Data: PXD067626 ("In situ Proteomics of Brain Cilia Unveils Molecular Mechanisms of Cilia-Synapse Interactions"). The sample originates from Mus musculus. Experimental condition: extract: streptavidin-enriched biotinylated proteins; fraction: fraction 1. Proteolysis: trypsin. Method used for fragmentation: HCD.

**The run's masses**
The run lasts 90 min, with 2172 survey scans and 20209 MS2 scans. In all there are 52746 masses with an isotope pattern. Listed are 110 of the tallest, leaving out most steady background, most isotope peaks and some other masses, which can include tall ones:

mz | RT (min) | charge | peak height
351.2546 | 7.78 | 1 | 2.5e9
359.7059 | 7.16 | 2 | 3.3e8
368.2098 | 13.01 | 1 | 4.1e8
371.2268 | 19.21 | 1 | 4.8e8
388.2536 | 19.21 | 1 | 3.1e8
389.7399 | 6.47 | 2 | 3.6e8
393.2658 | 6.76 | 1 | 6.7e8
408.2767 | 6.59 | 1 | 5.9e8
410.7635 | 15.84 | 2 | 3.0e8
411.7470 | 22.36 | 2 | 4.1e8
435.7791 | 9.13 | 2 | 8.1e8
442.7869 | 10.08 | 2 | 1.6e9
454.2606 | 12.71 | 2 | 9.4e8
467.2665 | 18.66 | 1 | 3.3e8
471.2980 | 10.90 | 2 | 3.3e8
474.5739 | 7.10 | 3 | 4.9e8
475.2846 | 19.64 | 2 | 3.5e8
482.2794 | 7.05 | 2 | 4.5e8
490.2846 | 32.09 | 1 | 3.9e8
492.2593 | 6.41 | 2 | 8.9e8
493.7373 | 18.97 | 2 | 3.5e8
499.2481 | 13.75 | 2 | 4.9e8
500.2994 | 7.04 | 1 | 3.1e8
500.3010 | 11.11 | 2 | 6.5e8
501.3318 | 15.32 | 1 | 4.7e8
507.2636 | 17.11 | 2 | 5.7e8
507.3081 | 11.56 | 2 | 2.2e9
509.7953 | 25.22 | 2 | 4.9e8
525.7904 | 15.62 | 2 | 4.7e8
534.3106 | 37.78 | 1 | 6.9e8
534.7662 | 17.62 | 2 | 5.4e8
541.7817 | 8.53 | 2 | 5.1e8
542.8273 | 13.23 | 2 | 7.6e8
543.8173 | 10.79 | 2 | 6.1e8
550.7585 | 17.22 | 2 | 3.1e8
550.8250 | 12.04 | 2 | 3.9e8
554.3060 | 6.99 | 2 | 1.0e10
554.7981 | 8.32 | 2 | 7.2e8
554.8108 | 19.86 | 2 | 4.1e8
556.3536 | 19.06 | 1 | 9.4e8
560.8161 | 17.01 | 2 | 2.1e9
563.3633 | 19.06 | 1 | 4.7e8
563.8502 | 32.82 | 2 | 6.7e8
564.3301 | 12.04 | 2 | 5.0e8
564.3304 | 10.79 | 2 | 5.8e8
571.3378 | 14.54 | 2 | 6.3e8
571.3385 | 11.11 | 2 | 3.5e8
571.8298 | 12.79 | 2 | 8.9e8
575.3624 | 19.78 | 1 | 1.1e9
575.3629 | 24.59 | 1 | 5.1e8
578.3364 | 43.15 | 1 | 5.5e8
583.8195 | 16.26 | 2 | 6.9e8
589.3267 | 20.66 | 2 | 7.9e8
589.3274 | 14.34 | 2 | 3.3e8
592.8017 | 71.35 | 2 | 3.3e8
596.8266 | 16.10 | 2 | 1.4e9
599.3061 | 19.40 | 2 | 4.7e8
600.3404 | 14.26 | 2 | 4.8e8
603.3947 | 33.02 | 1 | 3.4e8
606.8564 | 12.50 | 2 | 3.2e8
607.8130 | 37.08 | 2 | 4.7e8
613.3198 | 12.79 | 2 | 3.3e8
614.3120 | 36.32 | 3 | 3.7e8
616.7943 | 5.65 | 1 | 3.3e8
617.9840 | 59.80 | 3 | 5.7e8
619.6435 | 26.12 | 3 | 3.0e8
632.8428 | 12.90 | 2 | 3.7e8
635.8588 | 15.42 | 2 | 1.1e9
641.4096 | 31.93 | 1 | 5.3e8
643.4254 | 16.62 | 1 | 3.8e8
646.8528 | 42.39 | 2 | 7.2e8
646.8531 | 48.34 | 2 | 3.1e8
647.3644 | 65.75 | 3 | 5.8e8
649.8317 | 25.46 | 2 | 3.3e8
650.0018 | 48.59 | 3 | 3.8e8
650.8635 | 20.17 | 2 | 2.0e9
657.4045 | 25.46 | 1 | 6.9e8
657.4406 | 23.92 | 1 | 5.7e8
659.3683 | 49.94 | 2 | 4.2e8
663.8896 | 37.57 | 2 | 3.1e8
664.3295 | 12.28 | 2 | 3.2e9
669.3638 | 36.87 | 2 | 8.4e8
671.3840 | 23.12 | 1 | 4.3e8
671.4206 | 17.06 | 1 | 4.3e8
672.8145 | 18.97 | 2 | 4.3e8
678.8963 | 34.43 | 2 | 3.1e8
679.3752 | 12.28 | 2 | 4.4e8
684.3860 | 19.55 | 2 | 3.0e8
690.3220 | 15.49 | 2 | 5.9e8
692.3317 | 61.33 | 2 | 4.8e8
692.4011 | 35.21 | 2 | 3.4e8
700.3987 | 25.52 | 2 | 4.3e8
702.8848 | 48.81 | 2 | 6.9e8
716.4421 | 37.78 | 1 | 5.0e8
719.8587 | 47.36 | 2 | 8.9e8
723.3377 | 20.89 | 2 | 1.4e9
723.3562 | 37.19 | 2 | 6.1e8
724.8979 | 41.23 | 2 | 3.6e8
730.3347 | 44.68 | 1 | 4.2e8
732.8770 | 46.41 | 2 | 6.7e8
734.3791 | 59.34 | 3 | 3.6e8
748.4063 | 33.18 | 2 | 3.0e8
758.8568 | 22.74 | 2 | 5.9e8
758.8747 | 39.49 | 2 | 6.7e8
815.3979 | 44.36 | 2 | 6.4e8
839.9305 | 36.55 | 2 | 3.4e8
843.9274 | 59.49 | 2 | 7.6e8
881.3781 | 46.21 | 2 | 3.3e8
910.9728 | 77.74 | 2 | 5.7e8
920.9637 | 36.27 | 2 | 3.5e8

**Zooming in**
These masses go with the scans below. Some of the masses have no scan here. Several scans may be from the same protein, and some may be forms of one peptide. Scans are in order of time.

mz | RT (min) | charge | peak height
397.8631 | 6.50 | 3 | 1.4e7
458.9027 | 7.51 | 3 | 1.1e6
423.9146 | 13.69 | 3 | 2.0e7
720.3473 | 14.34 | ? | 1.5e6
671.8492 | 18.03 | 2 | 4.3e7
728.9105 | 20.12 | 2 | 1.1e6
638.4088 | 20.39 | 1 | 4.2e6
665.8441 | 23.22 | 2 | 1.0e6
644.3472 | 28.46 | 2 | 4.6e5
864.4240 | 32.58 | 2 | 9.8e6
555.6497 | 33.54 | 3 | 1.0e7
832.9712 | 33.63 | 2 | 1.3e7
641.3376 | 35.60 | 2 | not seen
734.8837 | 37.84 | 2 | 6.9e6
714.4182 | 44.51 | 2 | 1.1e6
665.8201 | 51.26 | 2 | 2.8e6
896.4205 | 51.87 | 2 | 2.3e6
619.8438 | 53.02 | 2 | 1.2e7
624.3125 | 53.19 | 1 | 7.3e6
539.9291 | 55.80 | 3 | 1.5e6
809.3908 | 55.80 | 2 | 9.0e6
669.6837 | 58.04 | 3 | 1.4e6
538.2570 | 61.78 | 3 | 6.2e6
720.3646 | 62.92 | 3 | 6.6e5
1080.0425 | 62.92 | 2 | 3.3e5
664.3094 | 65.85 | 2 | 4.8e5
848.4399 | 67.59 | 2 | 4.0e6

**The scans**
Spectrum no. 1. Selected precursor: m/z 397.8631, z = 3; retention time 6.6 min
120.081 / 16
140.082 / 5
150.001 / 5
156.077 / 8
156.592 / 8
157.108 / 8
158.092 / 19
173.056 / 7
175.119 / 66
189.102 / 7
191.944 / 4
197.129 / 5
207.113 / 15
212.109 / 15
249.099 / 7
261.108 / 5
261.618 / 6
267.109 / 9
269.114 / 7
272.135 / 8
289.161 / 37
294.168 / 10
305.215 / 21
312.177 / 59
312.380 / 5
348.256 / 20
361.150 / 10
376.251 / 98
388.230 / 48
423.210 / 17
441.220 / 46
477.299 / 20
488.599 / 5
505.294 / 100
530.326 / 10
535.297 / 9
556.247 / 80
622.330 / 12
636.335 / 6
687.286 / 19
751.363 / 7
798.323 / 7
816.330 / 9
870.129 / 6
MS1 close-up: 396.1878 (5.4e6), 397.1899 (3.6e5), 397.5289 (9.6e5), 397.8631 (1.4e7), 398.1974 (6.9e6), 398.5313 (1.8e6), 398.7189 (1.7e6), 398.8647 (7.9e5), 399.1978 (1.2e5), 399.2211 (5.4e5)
Ion assignments:
156.592,y2^2+
157.108,y1-H2O
158.092,y1-NH3
175.119,y1
212.109,y3-H2O^2+
249.099,internal-EH-H2O
267.109,internal-EH
294.168,y2-H2O
305.215,cleaved tag
312.177,y2
348.256,a1
376.251,b1
423.210,y3-H2O
441.220,y3
477.299,a2
505.294,b2
556.247,y4
636.335,b3
687.286,y5
751.363,b4
798.323,y6-H2O
816.330,y6
Proposed sequence: (+304.21)-AEMDEHR - 99%

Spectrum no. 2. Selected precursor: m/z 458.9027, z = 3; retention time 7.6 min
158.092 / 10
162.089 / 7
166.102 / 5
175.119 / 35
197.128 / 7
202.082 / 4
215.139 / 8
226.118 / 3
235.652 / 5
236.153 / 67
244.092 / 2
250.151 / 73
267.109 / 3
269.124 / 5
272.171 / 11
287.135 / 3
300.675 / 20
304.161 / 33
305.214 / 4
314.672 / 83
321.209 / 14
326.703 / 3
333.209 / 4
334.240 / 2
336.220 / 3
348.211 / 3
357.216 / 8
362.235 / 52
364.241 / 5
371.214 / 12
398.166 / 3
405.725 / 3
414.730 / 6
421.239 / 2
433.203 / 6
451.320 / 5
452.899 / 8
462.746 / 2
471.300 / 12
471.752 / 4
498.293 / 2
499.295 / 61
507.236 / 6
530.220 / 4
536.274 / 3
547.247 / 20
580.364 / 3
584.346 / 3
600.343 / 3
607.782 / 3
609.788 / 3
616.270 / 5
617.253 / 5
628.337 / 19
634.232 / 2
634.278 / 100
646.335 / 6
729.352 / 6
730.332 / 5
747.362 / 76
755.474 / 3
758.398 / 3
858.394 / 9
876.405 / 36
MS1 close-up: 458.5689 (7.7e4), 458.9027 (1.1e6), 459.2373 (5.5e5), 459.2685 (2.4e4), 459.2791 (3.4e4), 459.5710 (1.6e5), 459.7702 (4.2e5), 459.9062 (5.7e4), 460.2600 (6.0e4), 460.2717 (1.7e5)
Ion assignments:
158.092,y1-NH3
175.119,y1
202.082,internal-SN
244.092,internal-NE
250.151,b2^2+
267.109,internal-HE
287.135,y2-NH3
304.161,y2
305.214,cleaved tag
314.672,b3^2+
334.240,a1
362.235,b1
371.214,b4^2+
405.725,b5-H2O^2+
414.730,b5^2+
433.203,y3
452.899,prec-H2O^3+
462.746,b6-H2O^2+
471.300,a2
471.752,b6^2+
499.295,b2
507.236,y8^2+
530.220,y4-NH3
536.274,b7^2+
547.247,y4
600.343,a3
616.270,y5-H2O
617.253,y5-NH3
628.337,b3
634.278,y5
729.352,y6-H2O
730.332,y6-NH3
747.362,y6
858.394,y7-H2O
876.405,y7
Proposed sequence: (+304.21)-GHELSNEER - 99%

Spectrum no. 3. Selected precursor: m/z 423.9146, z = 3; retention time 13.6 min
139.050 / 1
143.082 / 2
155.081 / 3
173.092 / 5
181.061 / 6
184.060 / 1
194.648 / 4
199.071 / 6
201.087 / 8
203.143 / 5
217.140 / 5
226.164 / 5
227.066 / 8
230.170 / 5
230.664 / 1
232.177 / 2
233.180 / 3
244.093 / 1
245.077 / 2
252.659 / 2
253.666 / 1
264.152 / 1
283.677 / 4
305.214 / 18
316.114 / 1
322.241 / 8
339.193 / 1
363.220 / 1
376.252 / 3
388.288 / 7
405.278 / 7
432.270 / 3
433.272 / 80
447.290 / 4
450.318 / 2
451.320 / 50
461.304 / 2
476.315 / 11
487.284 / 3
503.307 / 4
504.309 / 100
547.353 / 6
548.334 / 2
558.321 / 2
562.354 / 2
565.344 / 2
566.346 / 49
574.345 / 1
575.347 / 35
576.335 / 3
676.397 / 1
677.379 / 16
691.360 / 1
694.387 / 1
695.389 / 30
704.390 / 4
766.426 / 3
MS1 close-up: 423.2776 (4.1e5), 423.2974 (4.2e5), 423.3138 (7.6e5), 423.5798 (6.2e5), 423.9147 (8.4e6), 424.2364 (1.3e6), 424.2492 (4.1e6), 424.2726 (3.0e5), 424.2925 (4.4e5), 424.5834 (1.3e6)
Ion assignments:
143.082,internal-AA
173.092,internal-AE-CO
201.087,internal-AE
226.164,y1^2+
227.066,internal-ED-H2O
245.077,internal-ED
283.677,y2^2+
305.214,cleaved tag
316.114,internal-AED
339.193,y3-H2O^2+
376.252,b1
405.278,a2
433.272,b2
451.320,y1
476.315,a3
504.309,b3
547.353,a4
548.334,y2-H2O
566.346,y2
575.347,b4
676.397,a5
677.379,y3-H2O
695.389,y3
704.390,b5
766.426,y4
Proposed sequence: (+304.21)-AGAAEDK(+304.21) - 75% or something unlisted - 25%

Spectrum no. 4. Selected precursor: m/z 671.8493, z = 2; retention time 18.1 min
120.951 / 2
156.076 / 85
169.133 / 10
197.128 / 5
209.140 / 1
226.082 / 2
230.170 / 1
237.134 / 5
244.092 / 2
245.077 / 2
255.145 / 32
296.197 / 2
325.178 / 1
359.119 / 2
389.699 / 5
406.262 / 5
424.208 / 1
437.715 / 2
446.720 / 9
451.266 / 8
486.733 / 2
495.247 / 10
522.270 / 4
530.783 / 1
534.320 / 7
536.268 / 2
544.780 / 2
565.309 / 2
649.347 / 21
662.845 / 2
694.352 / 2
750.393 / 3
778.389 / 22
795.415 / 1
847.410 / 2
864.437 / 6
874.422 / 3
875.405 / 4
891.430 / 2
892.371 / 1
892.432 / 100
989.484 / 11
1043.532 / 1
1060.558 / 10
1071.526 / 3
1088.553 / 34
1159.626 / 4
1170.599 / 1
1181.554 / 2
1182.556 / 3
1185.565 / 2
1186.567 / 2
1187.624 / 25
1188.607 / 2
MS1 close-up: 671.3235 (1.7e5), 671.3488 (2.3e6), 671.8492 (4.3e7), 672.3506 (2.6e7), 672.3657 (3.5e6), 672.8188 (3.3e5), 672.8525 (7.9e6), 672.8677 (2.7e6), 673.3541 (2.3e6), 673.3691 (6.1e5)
Ion assignments:
156.076,y1
169.133,internal-PV-CO
197.128,internal-PV
237.134,y2-H2O
244.092,internal-QD
245.077,internal-DE
255.145,y2
296.197,internal-PVV
359.119,internal-DEN
406.262,b1
451.266,y4
534.320,b2
565.309,y5
649.347,b3
662.845,prec-H2O^2+
694.352,y6
750.393,a4
778.389,b4
864.437,a5
874.422,b5-H2O
875.405,b5-NH3
892.432,b5
989.484,b6
1060.558,a7
1071.526,b7-NH3
1088.553,b7
1159.626,a8
1170.599,b8-NH3
1187.624,b8
Proposed sequence: (+304.21)-TQDENPVVH - 99%

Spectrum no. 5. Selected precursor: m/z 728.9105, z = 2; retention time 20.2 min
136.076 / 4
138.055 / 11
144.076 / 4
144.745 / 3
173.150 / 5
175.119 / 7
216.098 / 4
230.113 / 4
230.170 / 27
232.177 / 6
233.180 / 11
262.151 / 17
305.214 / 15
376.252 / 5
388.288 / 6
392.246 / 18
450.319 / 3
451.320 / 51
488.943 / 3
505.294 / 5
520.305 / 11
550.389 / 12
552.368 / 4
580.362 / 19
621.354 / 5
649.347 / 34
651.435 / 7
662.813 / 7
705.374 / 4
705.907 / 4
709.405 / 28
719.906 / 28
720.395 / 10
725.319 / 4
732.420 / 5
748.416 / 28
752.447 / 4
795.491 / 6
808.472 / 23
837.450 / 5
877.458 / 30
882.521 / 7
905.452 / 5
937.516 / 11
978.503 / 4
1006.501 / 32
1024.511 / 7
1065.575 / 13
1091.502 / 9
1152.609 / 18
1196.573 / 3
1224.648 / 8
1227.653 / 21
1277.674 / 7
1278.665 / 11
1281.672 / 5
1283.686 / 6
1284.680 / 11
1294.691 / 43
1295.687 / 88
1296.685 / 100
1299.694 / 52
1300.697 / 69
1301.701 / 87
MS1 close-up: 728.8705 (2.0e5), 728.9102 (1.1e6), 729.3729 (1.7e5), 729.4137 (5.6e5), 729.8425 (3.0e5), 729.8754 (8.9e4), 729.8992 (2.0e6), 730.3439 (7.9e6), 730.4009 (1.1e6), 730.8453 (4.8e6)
Ion assignments:
305.214,cleaved tag
392.246,b1
451.320,y1
520.305,b2
580.362,y2
621.354,a3
649.347,b3
709.405,y3
719.906,prec-H2O^2+
720.395,prec-NH3^2+
748.416,b4
808.472,y4
877.458,b5
937.516,y5
978.503,a6
1006.501,b6
1065.575,y6
Proposed sequence: (+304.21)-SQEVEEK(+304.21) - 85% or something unlisted - 15%

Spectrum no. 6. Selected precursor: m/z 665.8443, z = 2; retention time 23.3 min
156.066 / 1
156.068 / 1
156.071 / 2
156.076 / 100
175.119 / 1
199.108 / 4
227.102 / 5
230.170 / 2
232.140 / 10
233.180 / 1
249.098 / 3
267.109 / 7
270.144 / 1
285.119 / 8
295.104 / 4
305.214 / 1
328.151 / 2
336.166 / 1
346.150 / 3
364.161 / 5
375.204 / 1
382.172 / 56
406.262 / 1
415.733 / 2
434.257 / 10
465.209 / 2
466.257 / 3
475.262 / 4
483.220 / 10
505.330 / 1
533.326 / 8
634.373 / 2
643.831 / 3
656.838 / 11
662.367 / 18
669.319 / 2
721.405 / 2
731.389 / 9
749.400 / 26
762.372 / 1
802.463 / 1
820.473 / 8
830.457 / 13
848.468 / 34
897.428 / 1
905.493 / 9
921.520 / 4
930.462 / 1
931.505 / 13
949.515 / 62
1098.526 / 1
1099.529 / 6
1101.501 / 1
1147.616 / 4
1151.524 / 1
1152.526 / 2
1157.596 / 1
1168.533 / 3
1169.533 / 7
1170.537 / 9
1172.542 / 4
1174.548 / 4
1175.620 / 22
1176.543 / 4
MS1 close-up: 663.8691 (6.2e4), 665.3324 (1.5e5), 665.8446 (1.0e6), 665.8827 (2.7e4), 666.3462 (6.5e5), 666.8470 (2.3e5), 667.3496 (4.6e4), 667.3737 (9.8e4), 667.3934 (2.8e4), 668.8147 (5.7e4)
Ion assignments:
156.076,y1
199.108,internal-TP
227.102,internal-PE
267.109,y2-H2O
285.119,y2
305.214,cleaved tag
328.151,internal-TPE
364.161,y3-H2O
382.172,y3
406.262,a1
434.257,b1
465.209,y4-H2O
483.220,y4
505.330,a2
533.326,b2
634.373,a3
656.838,prec-H2O^2+
662.367,b3
669.319,y6
721.405,a4
731.389,b4-H2O
749.400,b4
820.473,a5
830.457,b5-H2O
848.468,b5
897.428,y8
921.520,a6
931.505,b6-H2O
949.515,b6
1147.616,a8
1157.596,b8-H2O
1175.620,b8
Proposed sequence: (+304.21)-EVESVTPEH - 99%

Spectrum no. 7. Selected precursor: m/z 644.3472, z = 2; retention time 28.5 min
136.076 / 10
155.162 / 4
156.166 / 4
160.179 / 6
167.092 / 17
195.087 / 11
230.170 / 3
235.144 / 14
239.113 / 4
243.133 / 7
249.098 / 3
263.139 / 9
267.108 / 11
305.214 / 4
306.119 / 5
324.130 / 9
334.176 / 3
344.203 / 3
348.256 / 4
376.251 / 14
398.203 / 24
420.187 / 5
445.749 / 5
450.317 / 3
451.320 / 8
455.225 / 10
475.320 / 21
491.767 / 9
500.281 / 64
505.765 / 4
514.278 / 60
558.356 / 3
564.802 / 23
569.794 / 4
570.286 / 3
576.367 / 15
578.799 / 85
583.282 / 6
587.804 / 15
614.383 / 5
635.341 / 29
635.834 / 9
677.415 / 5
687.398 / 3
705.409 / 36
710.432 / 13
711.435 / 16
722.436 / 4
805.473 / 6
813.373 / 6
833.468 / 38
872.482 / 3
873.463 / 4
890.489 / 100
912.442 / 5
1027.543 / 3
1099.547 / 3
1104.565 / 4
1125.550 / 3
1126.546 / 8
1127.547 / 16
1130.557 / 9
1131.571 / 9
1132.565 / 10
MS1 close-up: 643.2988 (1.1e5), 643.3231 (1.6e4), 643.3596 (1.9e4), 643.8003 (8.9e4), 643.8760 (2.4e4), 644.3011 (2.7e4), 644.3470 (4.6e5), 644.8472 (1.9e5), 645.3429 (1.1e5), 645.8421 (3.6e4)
Ion assignments:
167.092,internal-GH-CO
195.087,internal-GH
239.113,internal-HE-CO
243.133,y2-H2O
249.098,internal-HE-H2O
267.108,internal-HE
305.214,cleaved tag
306.119,internal-GHE-H2O
324.130,internal-GHE
348.256,a1
376.251,b1
398.203,y3
455.225,y4
475.320,b2
505.765,b7-NH3^2+
514.278,b7^2+
558.356,b3-H2O
569.794,b8-H2O^2+
570.286,b8-NH3^2+
576.367,b3
578.799,b8^2+
583.282,y5
635.341,prec-H2O^2+
635.834,prec-NH3^2+
677.415,a4
687.398,b4-H2O
705.409,b4
805.473,a5
813.373,y7
833.468,b5
872.482,b6-H2O
873.463,b6-NH3
890.489,b6
912.442,y8
1027.543,b7
Proposed sequence: (+304.21)-AVTEQGHEL - 99%

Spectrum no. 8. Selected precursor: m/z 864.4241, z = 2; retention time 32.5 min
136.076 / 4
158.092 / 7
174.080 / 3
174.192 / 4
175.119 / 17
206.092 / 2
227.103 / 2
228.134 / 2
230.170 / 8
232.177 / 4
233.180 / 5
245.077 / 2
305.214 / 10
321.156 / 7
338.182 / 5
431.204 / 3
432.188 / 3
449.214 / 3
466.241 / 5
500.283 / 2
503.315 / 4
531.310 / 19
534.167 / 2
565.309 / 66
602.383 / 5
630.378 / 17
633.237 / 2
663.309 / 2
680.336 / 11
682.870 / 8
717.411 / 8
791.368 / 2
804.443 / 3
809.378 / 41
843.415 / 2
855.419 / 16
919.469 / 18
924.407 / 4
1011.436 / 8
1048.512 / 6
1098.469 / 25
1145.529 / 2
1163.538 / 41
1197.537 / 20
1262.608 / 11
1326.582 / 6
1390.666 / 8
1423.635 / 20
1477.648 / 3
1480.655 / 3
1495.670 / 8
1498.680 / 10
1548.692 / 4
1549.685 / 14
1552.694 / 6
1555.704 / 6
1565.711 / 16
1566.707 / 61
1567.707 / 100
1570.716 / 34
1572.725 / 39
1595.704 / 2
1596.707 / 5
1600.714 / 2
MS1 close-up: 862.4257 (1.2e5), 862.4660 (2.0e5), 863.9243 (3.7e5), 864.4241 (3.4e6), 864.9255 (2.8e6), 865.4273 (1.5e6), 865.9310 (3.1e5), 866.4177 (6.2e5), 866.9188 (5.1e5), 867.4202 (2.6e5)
Ion assignments:
136.076,immonium Y
158.092,y1-NH3
175.119,y1
228.134,internal-VQ
245.077,internal-DE
305.214,cleaved tag
321.156,y2-NH3
338.182,y2
449.214,y3-NH3
466.241,y3
503.315,a2
531.310,b2
565.309,y4
602.383,a3
630.378,b3
663.309,y5-NH3
680.336,y5
717.411,b4
791.368,y6-H2O
804.443,b5
809.378,y6
855.419,prec-H2O^2+
919.469,b6
924.407,y7
1011.436,y8
1048.512,b7
1098.469,y9
1145.529,b8-H2O
1163.538,b8
1197.537,y10
1262.608,b9
1326.582,y11
1390.666,b10
Proposed sequence: (+304.21)-PEVSSDEDVQYR - 99%

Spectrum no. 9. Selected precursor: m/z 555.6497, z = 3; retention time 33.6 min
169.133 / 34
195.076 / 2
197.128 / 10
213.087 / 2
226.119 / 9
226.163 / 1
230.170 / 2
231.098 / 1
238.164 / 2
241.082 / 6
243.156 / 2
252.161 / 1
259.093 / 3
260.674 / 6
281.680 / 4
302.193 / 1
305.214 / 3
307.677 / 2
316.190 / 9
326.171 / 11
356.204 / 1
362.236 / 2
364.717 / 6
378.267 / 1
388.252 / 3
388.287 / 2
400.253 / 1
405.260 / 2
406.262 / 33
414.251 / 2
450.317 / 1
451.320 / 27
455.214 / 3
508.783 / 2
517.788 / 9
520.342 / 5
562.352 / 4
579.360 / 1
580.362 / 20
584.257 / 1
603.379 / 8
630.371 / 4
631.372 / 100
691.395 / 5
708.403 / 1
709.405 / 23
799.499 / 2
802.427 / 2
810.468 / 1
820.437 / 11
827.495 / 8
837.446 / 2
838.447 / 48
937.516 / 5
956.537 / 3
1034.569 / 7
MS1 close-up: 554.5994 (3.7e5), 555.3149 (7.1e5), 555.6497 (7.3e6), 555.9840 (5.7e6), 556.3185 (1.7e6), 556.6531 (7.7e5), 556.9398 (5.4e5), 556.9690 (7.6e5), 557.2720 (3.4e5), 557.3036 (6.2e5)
Ion assignments:
169.133,internal-PV-CO
197.128,internal-PV
226.119,internal-PQ
226.163,y1^2+
231.098,internal-EE-CO
241.082,internal-EE-H2O
259.093,internal-EE
281.680,y2-H2O^2+
305.214,cleaved tag
326.171,internal-PVE
378.267,a1
406.262,b1
451.320,y1
455.214,internal-PVEE
508.783,y6-H2O^2+
517.788,y6^2+
562.352,y2-H2O
580.362,y2
584.257,internal-PVEEE
603.379,a3
631.372,b3
691.395,y3-H2O
709.405,y3
799.499,a5
810.468,b5-NH3
820.437,y4-H2O
827.495,b5
838.447,y4
937.516,y5
956.537,b6
1034.569,y6
Proposed sequence: (+304.21)-TPQPVEEEK(+304.21) - 99%

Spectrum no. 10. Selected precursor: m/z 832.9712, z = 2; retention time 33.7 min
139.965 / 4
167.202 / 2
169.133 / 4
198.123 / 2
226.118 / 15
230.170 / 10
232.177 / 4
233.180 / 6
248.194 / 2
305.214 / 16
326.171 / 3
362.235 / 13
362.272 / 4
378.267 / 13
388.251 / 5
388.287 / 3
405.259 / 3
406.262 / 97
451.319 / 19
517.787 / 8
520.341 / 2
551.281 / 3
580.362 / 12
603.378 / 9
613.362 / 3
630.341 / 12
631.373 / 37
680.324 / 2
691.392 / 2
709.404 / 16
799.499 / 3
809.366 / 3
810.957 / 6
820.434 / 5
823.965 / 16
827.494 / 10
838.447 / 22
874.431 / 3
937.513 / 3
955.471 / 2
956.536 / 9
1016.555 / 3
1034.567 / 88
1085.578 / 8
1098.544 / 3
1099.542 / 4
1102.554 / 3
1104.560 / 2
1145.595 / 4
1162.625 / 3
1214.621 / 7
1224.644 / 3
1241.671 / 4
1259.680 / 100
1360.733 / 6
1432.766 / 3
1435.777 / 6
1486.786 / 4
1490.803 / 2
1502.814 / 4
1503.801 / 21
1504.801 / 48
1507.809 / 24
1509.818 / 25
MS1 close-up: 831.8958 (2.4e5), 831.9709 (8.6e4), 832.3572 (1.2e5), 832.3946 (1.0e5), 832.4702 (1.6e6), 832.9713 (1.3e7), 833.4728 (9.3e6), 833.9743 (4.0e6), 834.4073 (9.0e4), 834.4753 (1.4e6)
The same neutral mass as scan 9, at another charge and at about the same time. The peaks in common include that scan's b6, y1, y2, y3, y4, y5, y6 and y6^2+.
Ion assignments:
198.123,internal-PQ-CO
226.118,internal-PQ
305.214,cleaved tag
326.171,internal-PVE
378.267,a1
406.262,b1
451.319,y1
517.787,y6^2+
551.281,internal-PQPVE
580.362,y2
603.378,a3
613.362,b3-H2O
630.341,y8^2+
631.373,b3
680.324,internal-PQPVEE
691.392,y3-H2O
709.404,y3
799.499,a5
820.434,y4-H2O
823.965,prec-H2O^2+
827.494,b5
838.447,y4
937.513,y5
956.536,b6
1016.555,y6-H2O
1034.567,y6
1085.578,b7
1145.595,y7-NH3
1162.625,y7
1214.621,b8
1241.671,y8-H2O
1259.680,y8
Proposed sequence: (+304.21)-TPQPVEEEK(+304.21) - 99%

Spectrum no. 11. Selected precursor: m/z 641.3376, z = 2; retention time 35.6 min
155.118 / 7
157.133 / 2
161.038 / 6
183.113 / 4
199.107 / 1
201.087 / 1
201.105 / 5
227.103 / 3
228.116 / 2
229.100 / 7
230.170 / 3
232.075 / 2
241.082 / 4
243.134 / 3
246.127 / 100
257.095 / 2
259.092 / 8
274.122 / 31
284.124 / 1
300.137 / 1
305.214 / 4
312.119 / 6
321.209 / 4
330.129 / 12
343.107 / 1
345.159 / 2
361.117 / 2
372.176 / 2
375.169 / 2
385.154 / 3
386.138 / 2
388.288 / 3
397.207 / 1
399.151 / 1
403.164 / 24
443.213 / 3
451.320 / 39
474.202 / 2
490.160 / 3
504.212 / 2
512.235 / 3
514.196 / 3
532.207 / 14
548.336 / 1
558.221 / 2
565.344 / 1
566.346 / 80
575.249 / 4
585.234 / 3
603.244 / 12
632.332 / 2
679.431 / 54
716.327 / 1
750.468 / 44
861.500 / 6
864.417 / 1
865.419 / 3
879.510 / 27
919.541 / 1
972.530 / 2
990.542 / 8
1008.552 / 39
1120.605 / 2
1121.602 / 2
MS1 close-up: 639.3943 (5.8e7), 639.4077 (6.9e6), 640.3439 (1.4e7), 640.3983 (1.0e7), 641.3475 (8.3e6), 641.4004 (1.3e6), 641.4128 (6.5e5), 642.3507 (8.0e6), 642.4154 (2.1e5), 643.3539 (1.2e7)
Ion assignments:
201.087,internal-EA
241.082,internal-EE-H2O
243.134,internal-IE
246.127,a2
259.092,internal-EE
274.122,b2
305.214,cleaved tag
312.119,internal-EEA-H2O
330.129,internal-EEA
372.176,internal-IEE
375.169,a3
385.154,b3-H2O
403.164,b3
443.213,internal-IEEA
451.320,y1
504.212,a4
514.196,b4-H2O
532.207,b4
548.336,y2-H2O
566.346,y2
575.249,a5
585.234,b5-H2O
603.244,b5
632.332,prec-H2O^2+
679.431,y3
716.327,b6
750.468,y4
861.500,y5-H2O
879.510,y5
990.542,y6-H2O
1008.552,y6
Proposed sequence: C(+57.02)IEEAIDK(+304.21) - 99%

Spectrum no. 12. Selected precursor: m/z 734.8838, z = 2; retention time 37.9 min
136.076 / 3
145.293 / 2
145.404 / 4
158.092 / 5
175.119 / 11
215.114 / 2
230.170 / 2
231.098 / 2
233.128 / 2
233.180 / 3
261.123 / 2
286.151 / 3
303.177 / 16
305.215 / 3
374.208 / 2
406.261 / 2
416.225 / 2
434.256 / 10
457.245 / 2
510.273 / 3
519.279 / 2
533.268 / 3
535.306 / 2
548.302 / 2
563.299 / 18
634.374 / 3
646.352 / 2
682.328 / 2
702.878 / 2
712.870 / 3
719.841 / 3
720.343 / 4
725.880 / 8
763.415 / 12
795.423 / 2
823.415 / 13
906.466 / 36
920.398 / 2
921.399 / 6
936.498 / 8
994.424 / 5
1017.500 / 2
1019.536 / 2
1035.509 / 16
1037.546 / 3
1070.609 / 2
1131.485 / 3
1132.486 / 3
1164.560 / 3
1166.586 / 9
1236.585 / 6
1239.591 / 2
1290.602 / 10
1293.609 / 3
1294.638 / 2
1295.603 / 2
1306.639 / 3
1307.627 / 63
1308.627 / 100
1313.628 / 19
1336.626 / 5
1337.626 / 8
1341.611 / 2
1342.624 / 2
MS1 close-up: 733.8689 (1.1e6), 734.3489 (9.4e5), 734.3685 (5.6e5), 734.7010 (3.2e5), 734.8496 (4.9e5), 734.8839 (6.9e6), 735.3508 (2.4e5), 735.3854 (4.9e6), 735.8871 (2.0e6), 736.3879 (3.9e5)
Ion assignments:
136.076,immonium Y
158.092,y1-NH3
175.119,y1
215.114,y2-NH3
286.151,y3-NH3
303.177,y3
305.215,cleaved tag
374.208,internal-PYL
406.261,a1
434.256,b1
533.268,y5
535.306,a2
563.299,b2
646.352,y6
725.880,prec-H2O^2+
795.423,a4
823.415,b4
906.466,y8
936.498,b5
1017.500,y9-H2O
1019.536,b6-H2O
1035.509,y9
1037.546,b6
1166.586,b7
1294.638,b9
Proposed sequence: (+304.21)-EEPYLTEAGR - 99%

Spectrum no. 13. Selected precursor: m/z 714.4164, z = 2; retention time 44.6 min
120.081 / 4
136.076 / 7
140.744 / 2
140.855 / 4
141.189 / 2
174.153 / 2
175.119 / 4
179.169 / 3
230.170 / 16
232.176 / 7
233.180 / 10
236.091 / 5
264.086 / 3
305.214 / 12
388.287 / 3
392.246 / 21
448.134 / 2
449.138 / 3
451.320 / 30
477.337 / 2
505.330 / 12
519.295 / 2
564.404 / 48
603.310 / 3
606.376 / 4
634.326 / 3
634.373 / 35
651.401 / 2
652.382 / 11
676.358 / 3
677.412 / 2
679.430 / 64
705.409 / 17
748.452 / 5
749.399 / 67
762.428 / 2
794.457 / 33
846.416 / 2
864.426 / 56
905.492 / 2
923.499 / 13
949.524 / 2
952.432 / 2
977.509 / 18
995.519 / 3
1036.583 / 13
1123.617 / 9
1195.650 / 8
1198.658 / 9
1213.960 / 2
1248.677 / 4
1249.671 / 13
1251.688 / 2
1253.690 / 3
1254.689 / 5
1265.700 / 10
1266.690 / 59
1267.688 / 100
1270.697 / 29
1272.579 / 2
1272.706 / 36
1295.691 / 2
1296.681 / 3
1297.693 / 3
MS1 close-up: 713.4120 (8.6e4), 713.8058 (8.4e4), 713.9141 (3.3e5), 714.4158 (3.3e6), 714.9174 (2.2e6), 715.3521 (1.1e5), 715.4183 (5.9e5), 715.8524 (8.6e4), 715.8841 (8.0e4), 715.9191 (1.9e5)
Ion assignments:
305.214,cleaved tag
392.246,b1
451.320,y1
477.337,a2
505.330,b2
606.376,a3
634.373,b3
679.430,y3
705.409,prec-H2O^2+
749.399,b4
794.457,y4
905.492,y5-H2O
923.499,y5
977.509,b6
1036.583,y6
Proposed sequence: (+304.21)-SLEDVEK(+304.21) - 95%

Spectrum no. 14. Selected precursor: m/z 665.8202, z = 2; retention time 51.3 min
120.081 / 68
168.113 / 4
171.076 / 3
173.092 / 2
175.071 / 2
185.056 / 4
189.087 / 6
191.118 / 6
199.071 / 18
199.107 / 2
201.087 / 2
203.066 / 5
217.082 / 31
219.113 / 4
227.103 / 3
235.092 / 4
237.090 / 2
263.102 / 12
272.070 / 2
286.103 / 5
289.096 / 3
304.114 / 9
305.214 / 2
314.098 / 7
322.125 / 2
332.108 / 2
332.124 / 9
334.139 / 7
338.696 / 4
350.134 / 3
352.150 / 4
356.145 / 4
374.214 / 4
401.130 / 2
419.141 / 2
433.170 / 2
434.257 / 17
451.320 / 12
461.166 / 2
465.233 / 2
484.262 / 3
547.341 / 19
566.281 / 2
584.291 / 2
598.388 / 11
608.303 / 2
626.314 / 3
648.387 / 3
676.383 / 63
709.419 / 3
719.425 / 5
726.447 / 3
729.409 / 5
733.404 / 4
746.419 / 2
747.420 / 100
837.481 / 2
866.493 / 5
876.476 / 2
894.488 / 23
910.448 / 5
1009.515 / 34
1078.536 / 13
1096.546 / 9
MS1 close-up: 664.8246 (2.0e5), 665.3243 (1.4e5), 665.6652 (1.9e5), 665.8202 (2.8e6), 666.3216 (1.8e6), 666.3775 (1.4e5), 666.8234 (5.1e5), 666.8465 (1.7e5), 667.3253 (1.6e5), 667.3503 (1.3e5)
Ion assignments:
120.081,immonium F
173.092,internal-EA-CO
175.071,internal-DS-CO
185.056,internal-DS-H2O
191.118,internal-AF-CO
201.087,internal-EA
203.066,internal-DS
217.082,y2-H2O
219.113,internal-AF
235.092,y2
263.102,internal-FD
304.114,y3-H2O
305.214,cleaved tag
314.098,internal-DSE-H2O
322.125,y3
332.108,internal-DSE
332.124,internal-FDS-H2O
334.139,internal-AFD
350.134,internal-FDS
419.141,y4-H2O
434.257,b1
547.341,b2
648.387,a3
676.383,b3
719.425,a4
729.409,b4-H2O
747.420,b4
866.493,a5
876.476,b5-H2O
894.488,b5
1009.515,b6
1078.536,b7-H2O
1096.546,b7
Proposed sequence: (+304.21)-EIEAFDSES - 99%

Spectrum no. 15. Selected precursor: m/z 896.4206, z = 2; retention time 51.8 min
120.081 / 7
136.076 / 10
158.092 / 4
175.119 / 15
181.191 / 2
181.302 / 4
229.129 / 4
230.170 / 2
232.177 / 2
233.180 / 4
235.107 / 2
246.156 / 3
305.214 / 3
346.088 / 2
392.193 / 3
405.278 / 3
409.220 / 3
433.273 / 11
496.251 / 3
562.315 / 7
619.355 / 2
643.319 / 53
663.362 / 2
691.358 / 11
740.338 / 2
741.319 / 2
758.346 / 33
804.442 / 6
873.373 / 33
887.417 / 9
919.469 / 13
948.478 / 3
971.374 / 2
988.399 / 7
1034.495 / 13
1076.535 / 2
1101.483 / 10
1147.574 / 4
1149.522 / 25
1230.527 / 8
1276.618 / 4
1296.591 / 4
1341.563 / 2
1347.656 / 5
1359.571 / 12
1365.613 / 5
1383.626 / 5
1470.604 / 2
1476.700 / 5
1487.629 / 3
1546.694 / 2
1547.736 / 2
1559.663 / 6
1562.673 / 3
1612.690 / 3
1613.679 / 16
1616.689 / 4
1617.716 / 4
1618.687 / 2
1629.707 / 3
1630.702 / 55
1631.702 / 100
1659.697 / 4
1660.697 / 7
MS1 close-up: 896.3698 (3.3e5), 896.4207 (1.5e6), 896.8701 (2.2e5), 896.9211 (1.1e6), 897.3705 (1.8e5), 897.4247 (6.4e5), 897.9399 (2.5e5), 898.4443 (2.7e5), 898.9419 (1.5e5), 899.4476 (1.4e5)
Ion assignments:
120.081,immonium F
136.076,immonium Y
158.092,y1-NH3
175.119,y1
229.129,y2-NH3
235.107,internal-FS
246.156,y2
305.214,cleaved tag
346.088,internal-DDD
392.193,y3-NH3
405.278,a1
409.220,y3
433.273,b1
496.251,y4
562.315,b2
643.319,y5
663.362,a3
691.358,b3
740.338,y6-H2O
741.319,y6-NH3
758.346,y6
804.442,b4
873.373,y7
887.417,prec-H2O^2+
919.469,b5
971.374,y8-NH3
988.399,y8
1034.495,b6
1101.483,y9
1149.522,b7
1230.527,y10
1296.591,b8
1341.563,y11-H2O
1359.571,y11
1365.613,b9-H2O
1383.626,b9
1546.694,b10
1617.716,b11
Proposed sequence: (+304.21)-QEELDDDFSYAR - 99%

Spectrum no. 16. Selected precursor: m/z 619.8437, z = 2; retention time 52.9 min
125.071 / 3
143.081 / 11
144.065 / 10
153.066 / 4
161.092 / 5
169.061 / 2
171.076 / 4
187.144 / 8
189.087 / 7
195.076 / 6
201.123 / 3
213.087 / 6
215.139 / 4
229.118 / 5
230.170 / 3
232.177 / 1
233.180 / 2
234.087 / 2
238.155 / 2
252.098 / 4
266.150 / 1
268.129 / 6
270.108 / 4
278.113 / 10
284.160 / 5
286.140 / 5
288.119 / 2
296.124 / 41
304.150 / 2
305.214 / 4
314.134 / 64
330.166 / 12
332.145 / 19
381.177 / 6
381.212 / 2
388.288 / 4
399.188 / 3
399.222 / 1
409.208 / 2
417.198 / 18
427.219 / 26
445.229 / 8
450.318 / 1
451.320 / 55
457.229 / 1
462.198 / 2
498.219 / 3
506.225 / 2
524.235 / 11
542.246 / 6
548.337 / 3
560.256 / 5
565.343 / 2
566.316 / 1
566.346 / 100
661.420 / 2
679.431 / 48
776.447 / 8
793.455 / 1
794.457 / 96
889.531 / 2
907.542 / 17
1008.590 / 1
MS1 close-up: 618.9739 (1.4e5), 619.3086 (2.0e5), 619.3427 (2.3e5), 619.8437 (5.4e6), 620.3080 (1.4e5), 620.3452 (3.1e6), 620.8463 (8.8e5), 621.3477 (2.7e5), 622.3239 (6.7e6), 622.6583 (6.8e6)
Ion assignments:
144.065,b1
161.092,internal-ST-CO
171.076,internal-ST-H2O
187.144,internal-TL-CO
189.087,internal-ST
201.123,internal-LD-CO
213.087,b2-H2O
215.139,internal-TL
229.118,internal-LD
304.150,a3
305.214,cleaved tag
314.134,b3-H2O
330.166,internal-TLD
332.145,b3
417.198,internal-STLD
427.219,b4-H2O
445.229,b4
451.320,y1
457.229,internal-LDLD
542.246,b5-H2O
548.337,y2-H2O
560.256,b5
566.346,y2
661.420,y3-H2O
679.431,y3
776.447,y4-H2O
794.457,y4
889.531,y5-H2O
907.542,y5
1008.590,y6
Proposed sequence: (+42.01)-TSTLDLDK(+304.21) - 99%

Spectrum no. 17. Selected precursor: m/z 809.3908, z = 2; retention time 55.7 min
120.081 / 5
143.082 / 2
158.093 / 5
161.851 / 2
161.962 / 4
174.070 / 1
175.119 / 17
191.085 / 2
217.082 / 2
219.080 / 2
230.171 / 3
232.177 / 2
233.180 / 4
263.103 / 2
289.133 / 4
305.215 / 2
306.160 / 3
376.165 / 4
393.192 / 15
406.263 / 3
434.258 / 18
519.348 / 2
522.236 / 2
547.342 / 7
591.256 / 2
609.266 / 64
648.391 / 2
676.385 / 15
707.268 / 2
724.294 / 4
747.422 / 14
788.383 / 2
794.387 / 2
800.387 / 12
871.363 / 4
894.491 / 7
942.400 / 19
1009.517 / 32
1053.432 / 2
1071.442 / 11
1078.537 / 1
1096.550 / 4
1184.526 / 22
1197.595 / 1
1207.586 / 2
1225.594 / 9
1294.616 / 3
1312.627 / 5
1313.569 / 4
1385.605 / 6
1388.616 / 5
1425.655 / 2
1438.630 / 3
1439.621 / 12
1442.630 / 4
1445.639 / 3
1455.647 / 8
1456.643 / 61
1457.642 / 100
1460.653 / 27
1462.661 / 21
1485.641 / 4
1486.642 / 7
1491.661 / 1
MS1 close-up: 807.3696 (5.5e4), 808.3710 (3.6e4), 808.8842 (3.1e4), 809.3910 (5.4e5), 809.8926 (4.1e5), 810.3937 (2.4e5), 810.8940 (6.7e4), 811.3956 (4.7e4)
Against scan 14, this peptide measures about 287.14 Da heavier. Shared peaks include that scan's b1, b2, b3, b4, b5, b6 and b7. Moved by the same mass: that scan's y2 to 522.236 (y4 here), y3 to 609.266 (y5 here).
Ion assignments:
120.081,immonium F
158.093,y1-NH3
175.119,y1
191.085,internal-SM-CO
217.082,internal-SE
219.080,internal-SM
263.103,internal-FD
289.133,y2-NH3
305.215,cleaved tag
306.160,y2
376.165,y3-NH3
393.192,y3
406.263,a1
434.258,b1
519.348,a2
522.236,y4
547.342,b2
591.256,y5-H2O
609.266,y5
648.391,a3
676.385,b3
707.268,y6-NH3
724.294,y6
747.422,b4
800.387,prec-H2O^2+
871.363,y7
894.491,b5
942.400,y8
1009.517,b6
1053.432,y9-H2O
1071.442,y9
1078.537,b7-H2O
1096.550,b7
1184.526,y10
1197.595,a8
1207.586,b8-H2O
1225.594,b8
1294.616,b9-H2O
1312.627,b9
1425.655,b10-H2O
Proposed sequence: (+304.21)-EIEAFDSESMR - 99%

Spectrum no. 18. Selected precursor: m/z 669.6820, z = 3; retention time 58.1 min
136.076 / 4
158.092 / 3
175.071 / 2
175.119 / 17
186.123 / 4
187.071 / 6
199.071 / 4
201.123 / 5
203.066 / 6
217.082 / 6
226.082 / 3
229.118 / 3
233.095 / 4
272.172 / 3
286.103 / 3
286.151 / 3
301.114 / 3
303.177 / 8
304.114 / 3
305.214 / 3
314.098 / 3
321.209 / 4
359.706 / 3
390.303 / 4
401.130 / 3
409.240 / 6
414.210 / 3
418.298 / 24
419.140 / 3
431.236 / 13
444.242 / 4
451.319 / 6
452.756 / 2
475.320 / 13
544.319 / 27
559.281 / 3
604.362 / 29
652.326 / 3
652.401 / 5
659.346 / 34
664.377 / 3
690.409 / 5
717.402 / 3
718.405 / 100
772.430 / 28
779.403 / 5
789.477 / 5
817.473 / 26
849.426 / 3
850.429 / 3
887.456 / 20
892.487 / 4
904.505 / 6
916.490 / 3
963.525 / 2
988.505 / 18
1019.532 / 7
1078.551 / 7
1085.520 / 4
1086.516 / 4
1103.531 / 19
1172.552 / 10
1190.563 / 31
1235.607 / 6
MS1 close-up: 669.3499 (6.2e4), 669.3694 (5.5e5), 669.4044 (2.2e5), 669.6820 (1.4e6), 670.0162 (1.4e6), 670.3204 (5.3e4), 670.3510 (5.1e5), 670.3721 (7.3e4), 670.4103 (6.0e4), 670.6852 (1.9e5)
Ion assignments:
158.092,y1-NH3
175.071,internal-SD-CO
175.119,y1
187.071,internal-GE
199.071,internal-DT-H2O
201.123,internal-DL-CO
203.066,internal-SD
217.082,internal-DT
229.118,internal-DL
286.103,internal-SDT-H2O
286.151,y2-NH3
301.114,internal-GEN
303.177,y2
304.114,internal-SDT
305.214,cleaved tag
390.303,a1
414.210,y3-NH3
418.298,b1
419.140,internal-SDTD
431.236,y3
475.320,b2
544.319,y4
604.362,b3
659.346,y5
690.409,a4
718.405,b4
772.430,y6
789.477,a5
817.473,b5
887.456,y7
904.505,b6
988.505,y8
1019.532,b7
1085.520,y9-H2O
1086.516,y9-H2O isotope
1103.531,y9
1172.552,y10-H2O
1190.563,y10
1235.607,b9
Proposed sequence: (+304.21)-IGENVSDTDLDLQQR - 99%

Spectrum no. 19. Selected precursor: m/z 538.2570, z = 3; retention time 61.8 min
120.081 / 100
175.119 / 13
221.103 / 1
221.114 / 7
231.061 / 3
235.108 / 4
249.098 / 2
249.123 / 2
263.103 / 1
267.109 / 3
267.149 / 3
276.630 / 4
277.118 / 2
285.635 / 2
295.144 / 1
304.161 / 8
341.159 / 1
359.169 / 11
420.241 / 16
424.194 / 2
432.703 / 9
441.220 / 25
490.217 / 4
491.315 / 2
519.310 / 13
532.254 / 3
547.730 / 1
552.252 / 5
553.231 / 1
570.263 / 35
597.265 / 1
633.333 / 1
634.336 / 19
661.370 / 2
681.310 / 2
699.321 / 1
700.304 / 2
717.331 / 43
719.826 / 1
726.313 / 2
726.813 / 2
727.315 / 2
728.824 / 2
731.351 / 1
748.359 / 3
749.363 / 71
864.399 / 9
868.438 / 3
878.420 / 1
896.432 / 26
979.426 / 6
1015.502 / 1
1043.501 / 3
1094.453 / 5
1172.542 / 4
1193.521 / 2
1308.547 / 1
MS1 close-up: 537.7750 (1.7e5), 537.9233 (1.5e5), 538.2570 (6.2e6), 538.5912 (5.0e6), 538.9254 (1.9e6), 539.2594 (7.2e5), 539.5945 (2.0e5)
Ion assignments:
120.081,immonium F
175.119,y1
221.114,y3^2+
231.061,internal-DD
235.108,internal-DF-CO
249.098,internal-EH-H2O
263.103,internal-DF
267.109,internal-EH
267.149,internal-FF-CO
276.630,y4-H2O^2+
277.118,y4-NH3^2+
285.635,y4^2+
295.144,internal-FF
304.161,y2
359.169,y5^2+
420.241,b1
424.194,y3-NH3
432.703,y6^2+
441.220,y3
490.217,y7^2+
491.315,a2
519.310,b2
532.254,prec-H2O^3+
547.730,y8^2+
552.252,y4-H2O
553.231,y4-NH3
570.263,y4
597.265,y9^2+
634.336,b3
699.321,y5-H2O
700.304,y5-NH3
717.331,y5
719.826,b9^2+
731.351,b4-H2O
749.363,b4
864.399,y6
868.438,a5
878.420,b5-H2O
896.432,b5
979.426,y7
1015.502,a6
1043.501,b6
1094.453,y8
1172.542,b7
1193.521,y9
Proposed sequence: (+304.21)-DVDDFFEHER - 99%

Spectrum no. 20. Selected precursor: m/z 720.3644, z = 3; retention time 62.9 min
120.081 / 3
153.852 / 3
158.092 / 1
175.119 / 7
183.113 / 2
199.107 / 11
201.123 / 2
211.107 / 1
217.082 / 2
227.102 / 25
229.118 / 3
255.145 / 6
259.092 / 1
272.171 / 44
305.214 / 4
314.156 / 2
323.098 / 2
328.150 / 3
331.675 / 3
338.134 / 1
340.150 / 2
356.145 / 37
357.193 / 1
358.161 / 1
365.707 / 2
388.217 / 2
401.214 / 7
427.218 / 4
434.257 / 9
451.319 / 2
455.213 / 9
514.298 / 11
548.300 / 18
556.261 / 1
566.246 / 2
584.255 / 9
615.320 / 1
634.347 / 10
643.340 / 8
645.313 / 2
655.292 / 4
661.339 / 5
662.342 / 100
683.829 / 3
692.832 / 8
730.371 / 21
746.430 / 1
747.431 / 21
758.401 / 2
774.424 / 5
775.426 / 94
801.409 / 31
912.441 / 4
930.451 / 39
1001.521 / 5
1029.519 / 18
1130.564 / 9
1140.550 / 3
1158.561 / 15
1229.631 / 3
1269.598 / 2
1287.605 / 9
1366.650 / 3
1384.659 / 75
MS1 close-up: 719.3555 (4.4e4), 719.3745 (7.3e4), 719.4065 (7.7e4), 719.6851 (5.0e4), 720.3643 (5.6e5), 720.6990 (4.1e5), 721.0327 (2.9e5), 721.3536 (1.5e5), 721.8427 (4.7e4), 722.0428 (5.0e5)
Ion assignments:
158.092,y1-NH3
175.119,y1
199.107,internal-PE-CO
201.123,internal-EV-CO
211.107,internal-EV-H2O
217.082,internal-SE
227.102,internal-PE
229.118,internal-EV
255.145,y2-NH3
259.092,internal-EE
272.171,y2
305.214,cleaved tag
338.134,internal-PEE-H2O
340.150,internal-EEV-H2O
356.145,internal-PEE
358.161,internal-EEV
401.214,y3
434.257,b1
455.213,internal-PEEV
514.298,y4
548.300,b2
584.255,internal-PEEVE
634.347,a3
643.340,y5
645.313,b3-NH3
655.292,internal-PEEVEA
662.342,b3
683.829,y12-H2O^2+
692.832,y12^2+
730.371,y6
747.431,a4
758.401,b4-NH3
775.426,b4
801.409,y7
912.441,y8-H2O
930.451,y8
1001.521,b6
1029.519,y9
1130.564,b7
1140.550,y10-H2O
1158.561,y10
1229.631,b8
1269.598,y11-H2O
1287.605,y11
1366.650,y12-H2O
1384.659,y12
Proposed sequence: (+304.21)-ENNIPEEVEASELEPR - 99%

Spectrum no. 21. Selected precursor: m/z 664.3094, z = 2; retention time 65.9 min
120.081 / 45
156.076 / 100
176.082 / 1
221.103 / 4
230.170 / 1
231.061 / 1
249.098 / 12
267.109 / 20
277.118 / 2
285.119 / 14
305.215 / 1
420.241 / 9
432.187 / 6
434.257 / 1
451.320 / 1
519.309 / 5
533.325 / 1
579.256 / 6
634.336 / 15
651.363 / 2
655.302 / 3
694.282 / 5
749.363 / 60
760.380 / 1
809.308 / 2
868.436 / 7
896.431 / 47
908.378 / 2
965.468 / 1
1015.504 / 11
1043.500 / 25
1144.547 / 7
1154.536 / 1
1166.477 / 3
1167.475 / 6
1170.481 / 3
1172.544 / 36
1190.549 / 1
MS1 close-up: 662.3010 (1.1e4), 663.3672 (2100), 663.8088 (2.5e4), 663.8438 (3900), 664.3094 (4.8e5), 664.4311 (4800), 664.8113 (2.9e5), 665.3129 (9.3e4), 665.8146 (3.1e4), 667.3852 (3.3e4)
Relative to scan 19, this peptide measures about 285.14 Da lighter. Recurring here: that scan's b1, b2, b3, b4, b5, b6 and b7. Shifted by that mass: scan 19's y3 to 156.076 (y1 here), y4 to 285.119 (y2 here), y5 to 432.187 (y3 here), y6 to 579.256 (y4 here), y7 to 694.282 (y5 here).
Ion assignments:
120.081,immonium F
156.076,y1
231.061,internal-DD
267.109,y2-H2O
277.118,internal-FE
285.119,y2
305.215,cleaved tag
420.241,b1
432.187,y3
519.309,b2
579.256,y4
634.336,b3
655.302,prec-H2O^2+
694.282,y5
749.363,b4
809.308,y6
868.436,a5
896.431,b5
908.378,y7
1015.504,a6
1043.500,b6
1144.547,a7
1154.536,b7-H2O
1172.544,b7
Proposed sequence: (+304.21)-DVDDFFEH - 99%

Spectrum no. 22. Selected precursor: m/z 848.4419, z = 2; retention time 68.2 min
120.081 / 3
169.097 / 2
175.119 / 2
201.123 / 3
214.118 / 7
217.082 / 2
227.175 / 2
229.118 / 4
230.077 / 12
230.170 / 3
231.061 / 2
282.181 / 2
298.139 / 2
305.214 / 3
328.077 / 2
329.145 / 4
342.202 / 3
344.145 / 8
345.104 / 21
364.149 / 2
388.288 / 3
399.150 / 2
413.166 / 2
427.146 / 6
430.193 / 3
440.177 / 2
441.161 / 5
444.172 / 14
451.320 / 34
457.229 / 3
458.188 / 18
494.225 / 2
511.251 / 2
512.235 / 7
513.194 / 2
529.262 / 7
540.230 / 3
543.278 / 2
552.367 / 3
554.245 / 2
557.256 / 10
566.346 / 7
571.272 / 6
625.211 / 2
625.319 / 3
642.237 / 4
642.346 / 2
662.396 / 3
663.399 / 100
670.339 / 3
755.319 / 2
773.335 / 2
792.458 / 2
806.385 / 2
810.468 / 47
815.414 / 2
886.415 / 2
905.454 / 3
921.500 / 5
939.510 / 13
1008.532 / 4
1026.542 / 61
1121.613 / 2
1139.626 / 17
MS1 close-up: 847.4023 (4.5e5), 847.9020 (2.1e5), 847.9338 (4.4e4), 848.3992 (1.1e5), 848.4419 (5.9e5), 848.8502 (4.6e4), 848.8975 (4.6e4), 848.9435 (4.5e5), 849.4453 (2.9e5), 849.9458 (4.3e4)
Ion assignments:
120.081,immonium F
201.123,internal-IS
214.118,b2
217.082,internal-SE
227.175,internal-LI
229.118,internal-DL
230.077,internal-ND
231.061,internal-DD
305.214,cleaved tag
329.145,b3
342.202,internal-DLI
344.145,internal-DDL
345.104,internal-NDD
364.149,internal-SEF
427.146,b4-NH3
444.172,b4
451.320,y1
457.229,internal-DDLI
458.188,internal-NDDL
529.262,a5
540.230,b5-NH3
557.256,b5
566.346,y2
642.346,a6
663.399,y3
670.339,b6
792.458,y4-H2O
810.468,y4
886.415,b8
921.500,y5-H2O
939.510,y5
1008.532,y6-H2O
1026.542,y6
1121.613,y7-H2O
1139.626,y7
Proposed sequence: VNDDLISEFPDK(+304.21) - 99%

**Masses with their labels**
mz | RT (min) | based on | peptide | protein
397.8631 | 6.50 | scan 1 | (+304.21)-AEMDEHR | Taok1 (or a close relative)
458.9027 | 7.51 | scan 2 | (+304.21)-GHELSNEER | Ywhab
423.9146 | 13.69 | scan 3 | (+304.21)-AGAAEDK(+304.21) (uncertain) | -
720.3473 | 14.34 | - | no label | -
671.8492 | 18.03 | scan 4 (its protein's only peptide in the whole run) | (+304.21)-TQDENPVVH | Mbp (rests on one peptide)
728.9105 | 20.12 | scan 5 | (+304.21)-SQEVEEK(+304.21) | -
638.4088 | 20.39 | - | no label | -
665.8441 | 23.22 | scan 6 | (+304.21)-EVESVTPEH | Hadha
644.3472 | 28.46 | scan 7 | (+304.21)-AVTEQGHEL | Ywhab
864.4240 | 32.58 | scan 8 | (+304.21)-PEVSSDEDVQYR | Hadha
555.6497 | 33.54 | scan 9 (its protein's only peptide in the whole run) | (+304.21)-TPQPVEEEK(+304.21) | Smim12 (rests on one peptide)
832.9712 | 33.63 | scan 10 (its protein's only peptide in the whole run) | (+304.21)-TPQPVEEEK(+304.21) | Smim12 (rests on one peptide)
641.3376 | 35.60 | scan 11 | C(+57.02)IEEAIDK(+304.21) | Glul
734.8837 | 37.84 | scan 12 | (+304.21)-EEPYLTEAGR | Tubgcp6
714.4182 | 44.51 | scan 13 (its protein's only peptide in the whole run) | (+304.21)-SLEDVEK(+304.21) | Sycp3 (rests on one peptide)
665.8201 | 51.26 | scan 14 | (+304.21)-EIEAFDSES | Taok1
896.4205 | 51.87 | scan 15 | (+304.21)-QEELDDDFSYAR | Tubgcp6
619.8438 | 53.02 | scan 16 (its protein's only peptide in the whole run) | (+42.01)-TSTLDLDK(+304.21) | Rasgrp2 (rests on one peptide)
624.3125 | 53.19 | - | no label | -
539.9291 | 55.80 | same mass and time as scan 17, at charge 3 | (+304.21)-EIEAFDSESMR | Taok1
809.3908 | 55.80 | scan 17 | (+304.21)-EIEAFDSESMR | Taok1
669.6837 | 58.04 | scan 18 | (+304.21)-IGENVSDTDLDLQQR | Tubgcp6
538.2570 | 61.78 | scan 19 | (+304.21)-DVDDFFEHER | Snx6
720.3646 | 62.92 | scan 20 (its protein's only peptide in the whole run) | (+304.21)-ENNIPEEVEASELEPR | Pcif1 (rests on one peptide)
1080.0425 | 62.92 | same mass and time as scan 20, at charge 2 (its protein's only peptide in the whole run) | (+304.21)-ENNIPEEVEASELEPR | Pcif1 (rests on one peptide)
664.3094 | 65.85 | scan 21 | (+304.21)-DVDDFFEH | Snx6
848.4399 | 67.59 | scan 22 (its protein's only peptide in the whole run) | VNDDLISEFPDK(+304.21) | Dlg1 (rests on one peptide)

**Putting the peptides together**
- Scans 1, 14 and 17: 3 peptides of Serine/threonine-protein kinase TAO1 (Taok1, Q5F2E8). These scans cover residues 487-493 and 874-884 of its 1001 residues. 1 of the peptides could also come from a close relative.
- Scans 2 and 7: 2 peptides of 14-3-3 protein beta/alpha (Ywhab, Q9CQV8). These scans cover residues 30-43 of its 246 residues.
- Scans 6 and 8: 2 peptides of Trifunctional enzyme subunit alpha, mitochondrial (Hadha, Q8BMS1). These scans cover residues 461-469 and 665-676 of its 763 residues.
- Scans 12, 15 and 18: 3 peptides of Gamma-tubulin complex component 6 (Tubgcp6, G5E8P0). These scans cover residues 308-317, 724-735 and 1213-1227 of its 1769 residues.
- Scans 19 and 21: 2 peptides of Sorting nexin-6 (Snx6, Q6P8X1). These scans cover residues 205-214 of its 406 residues.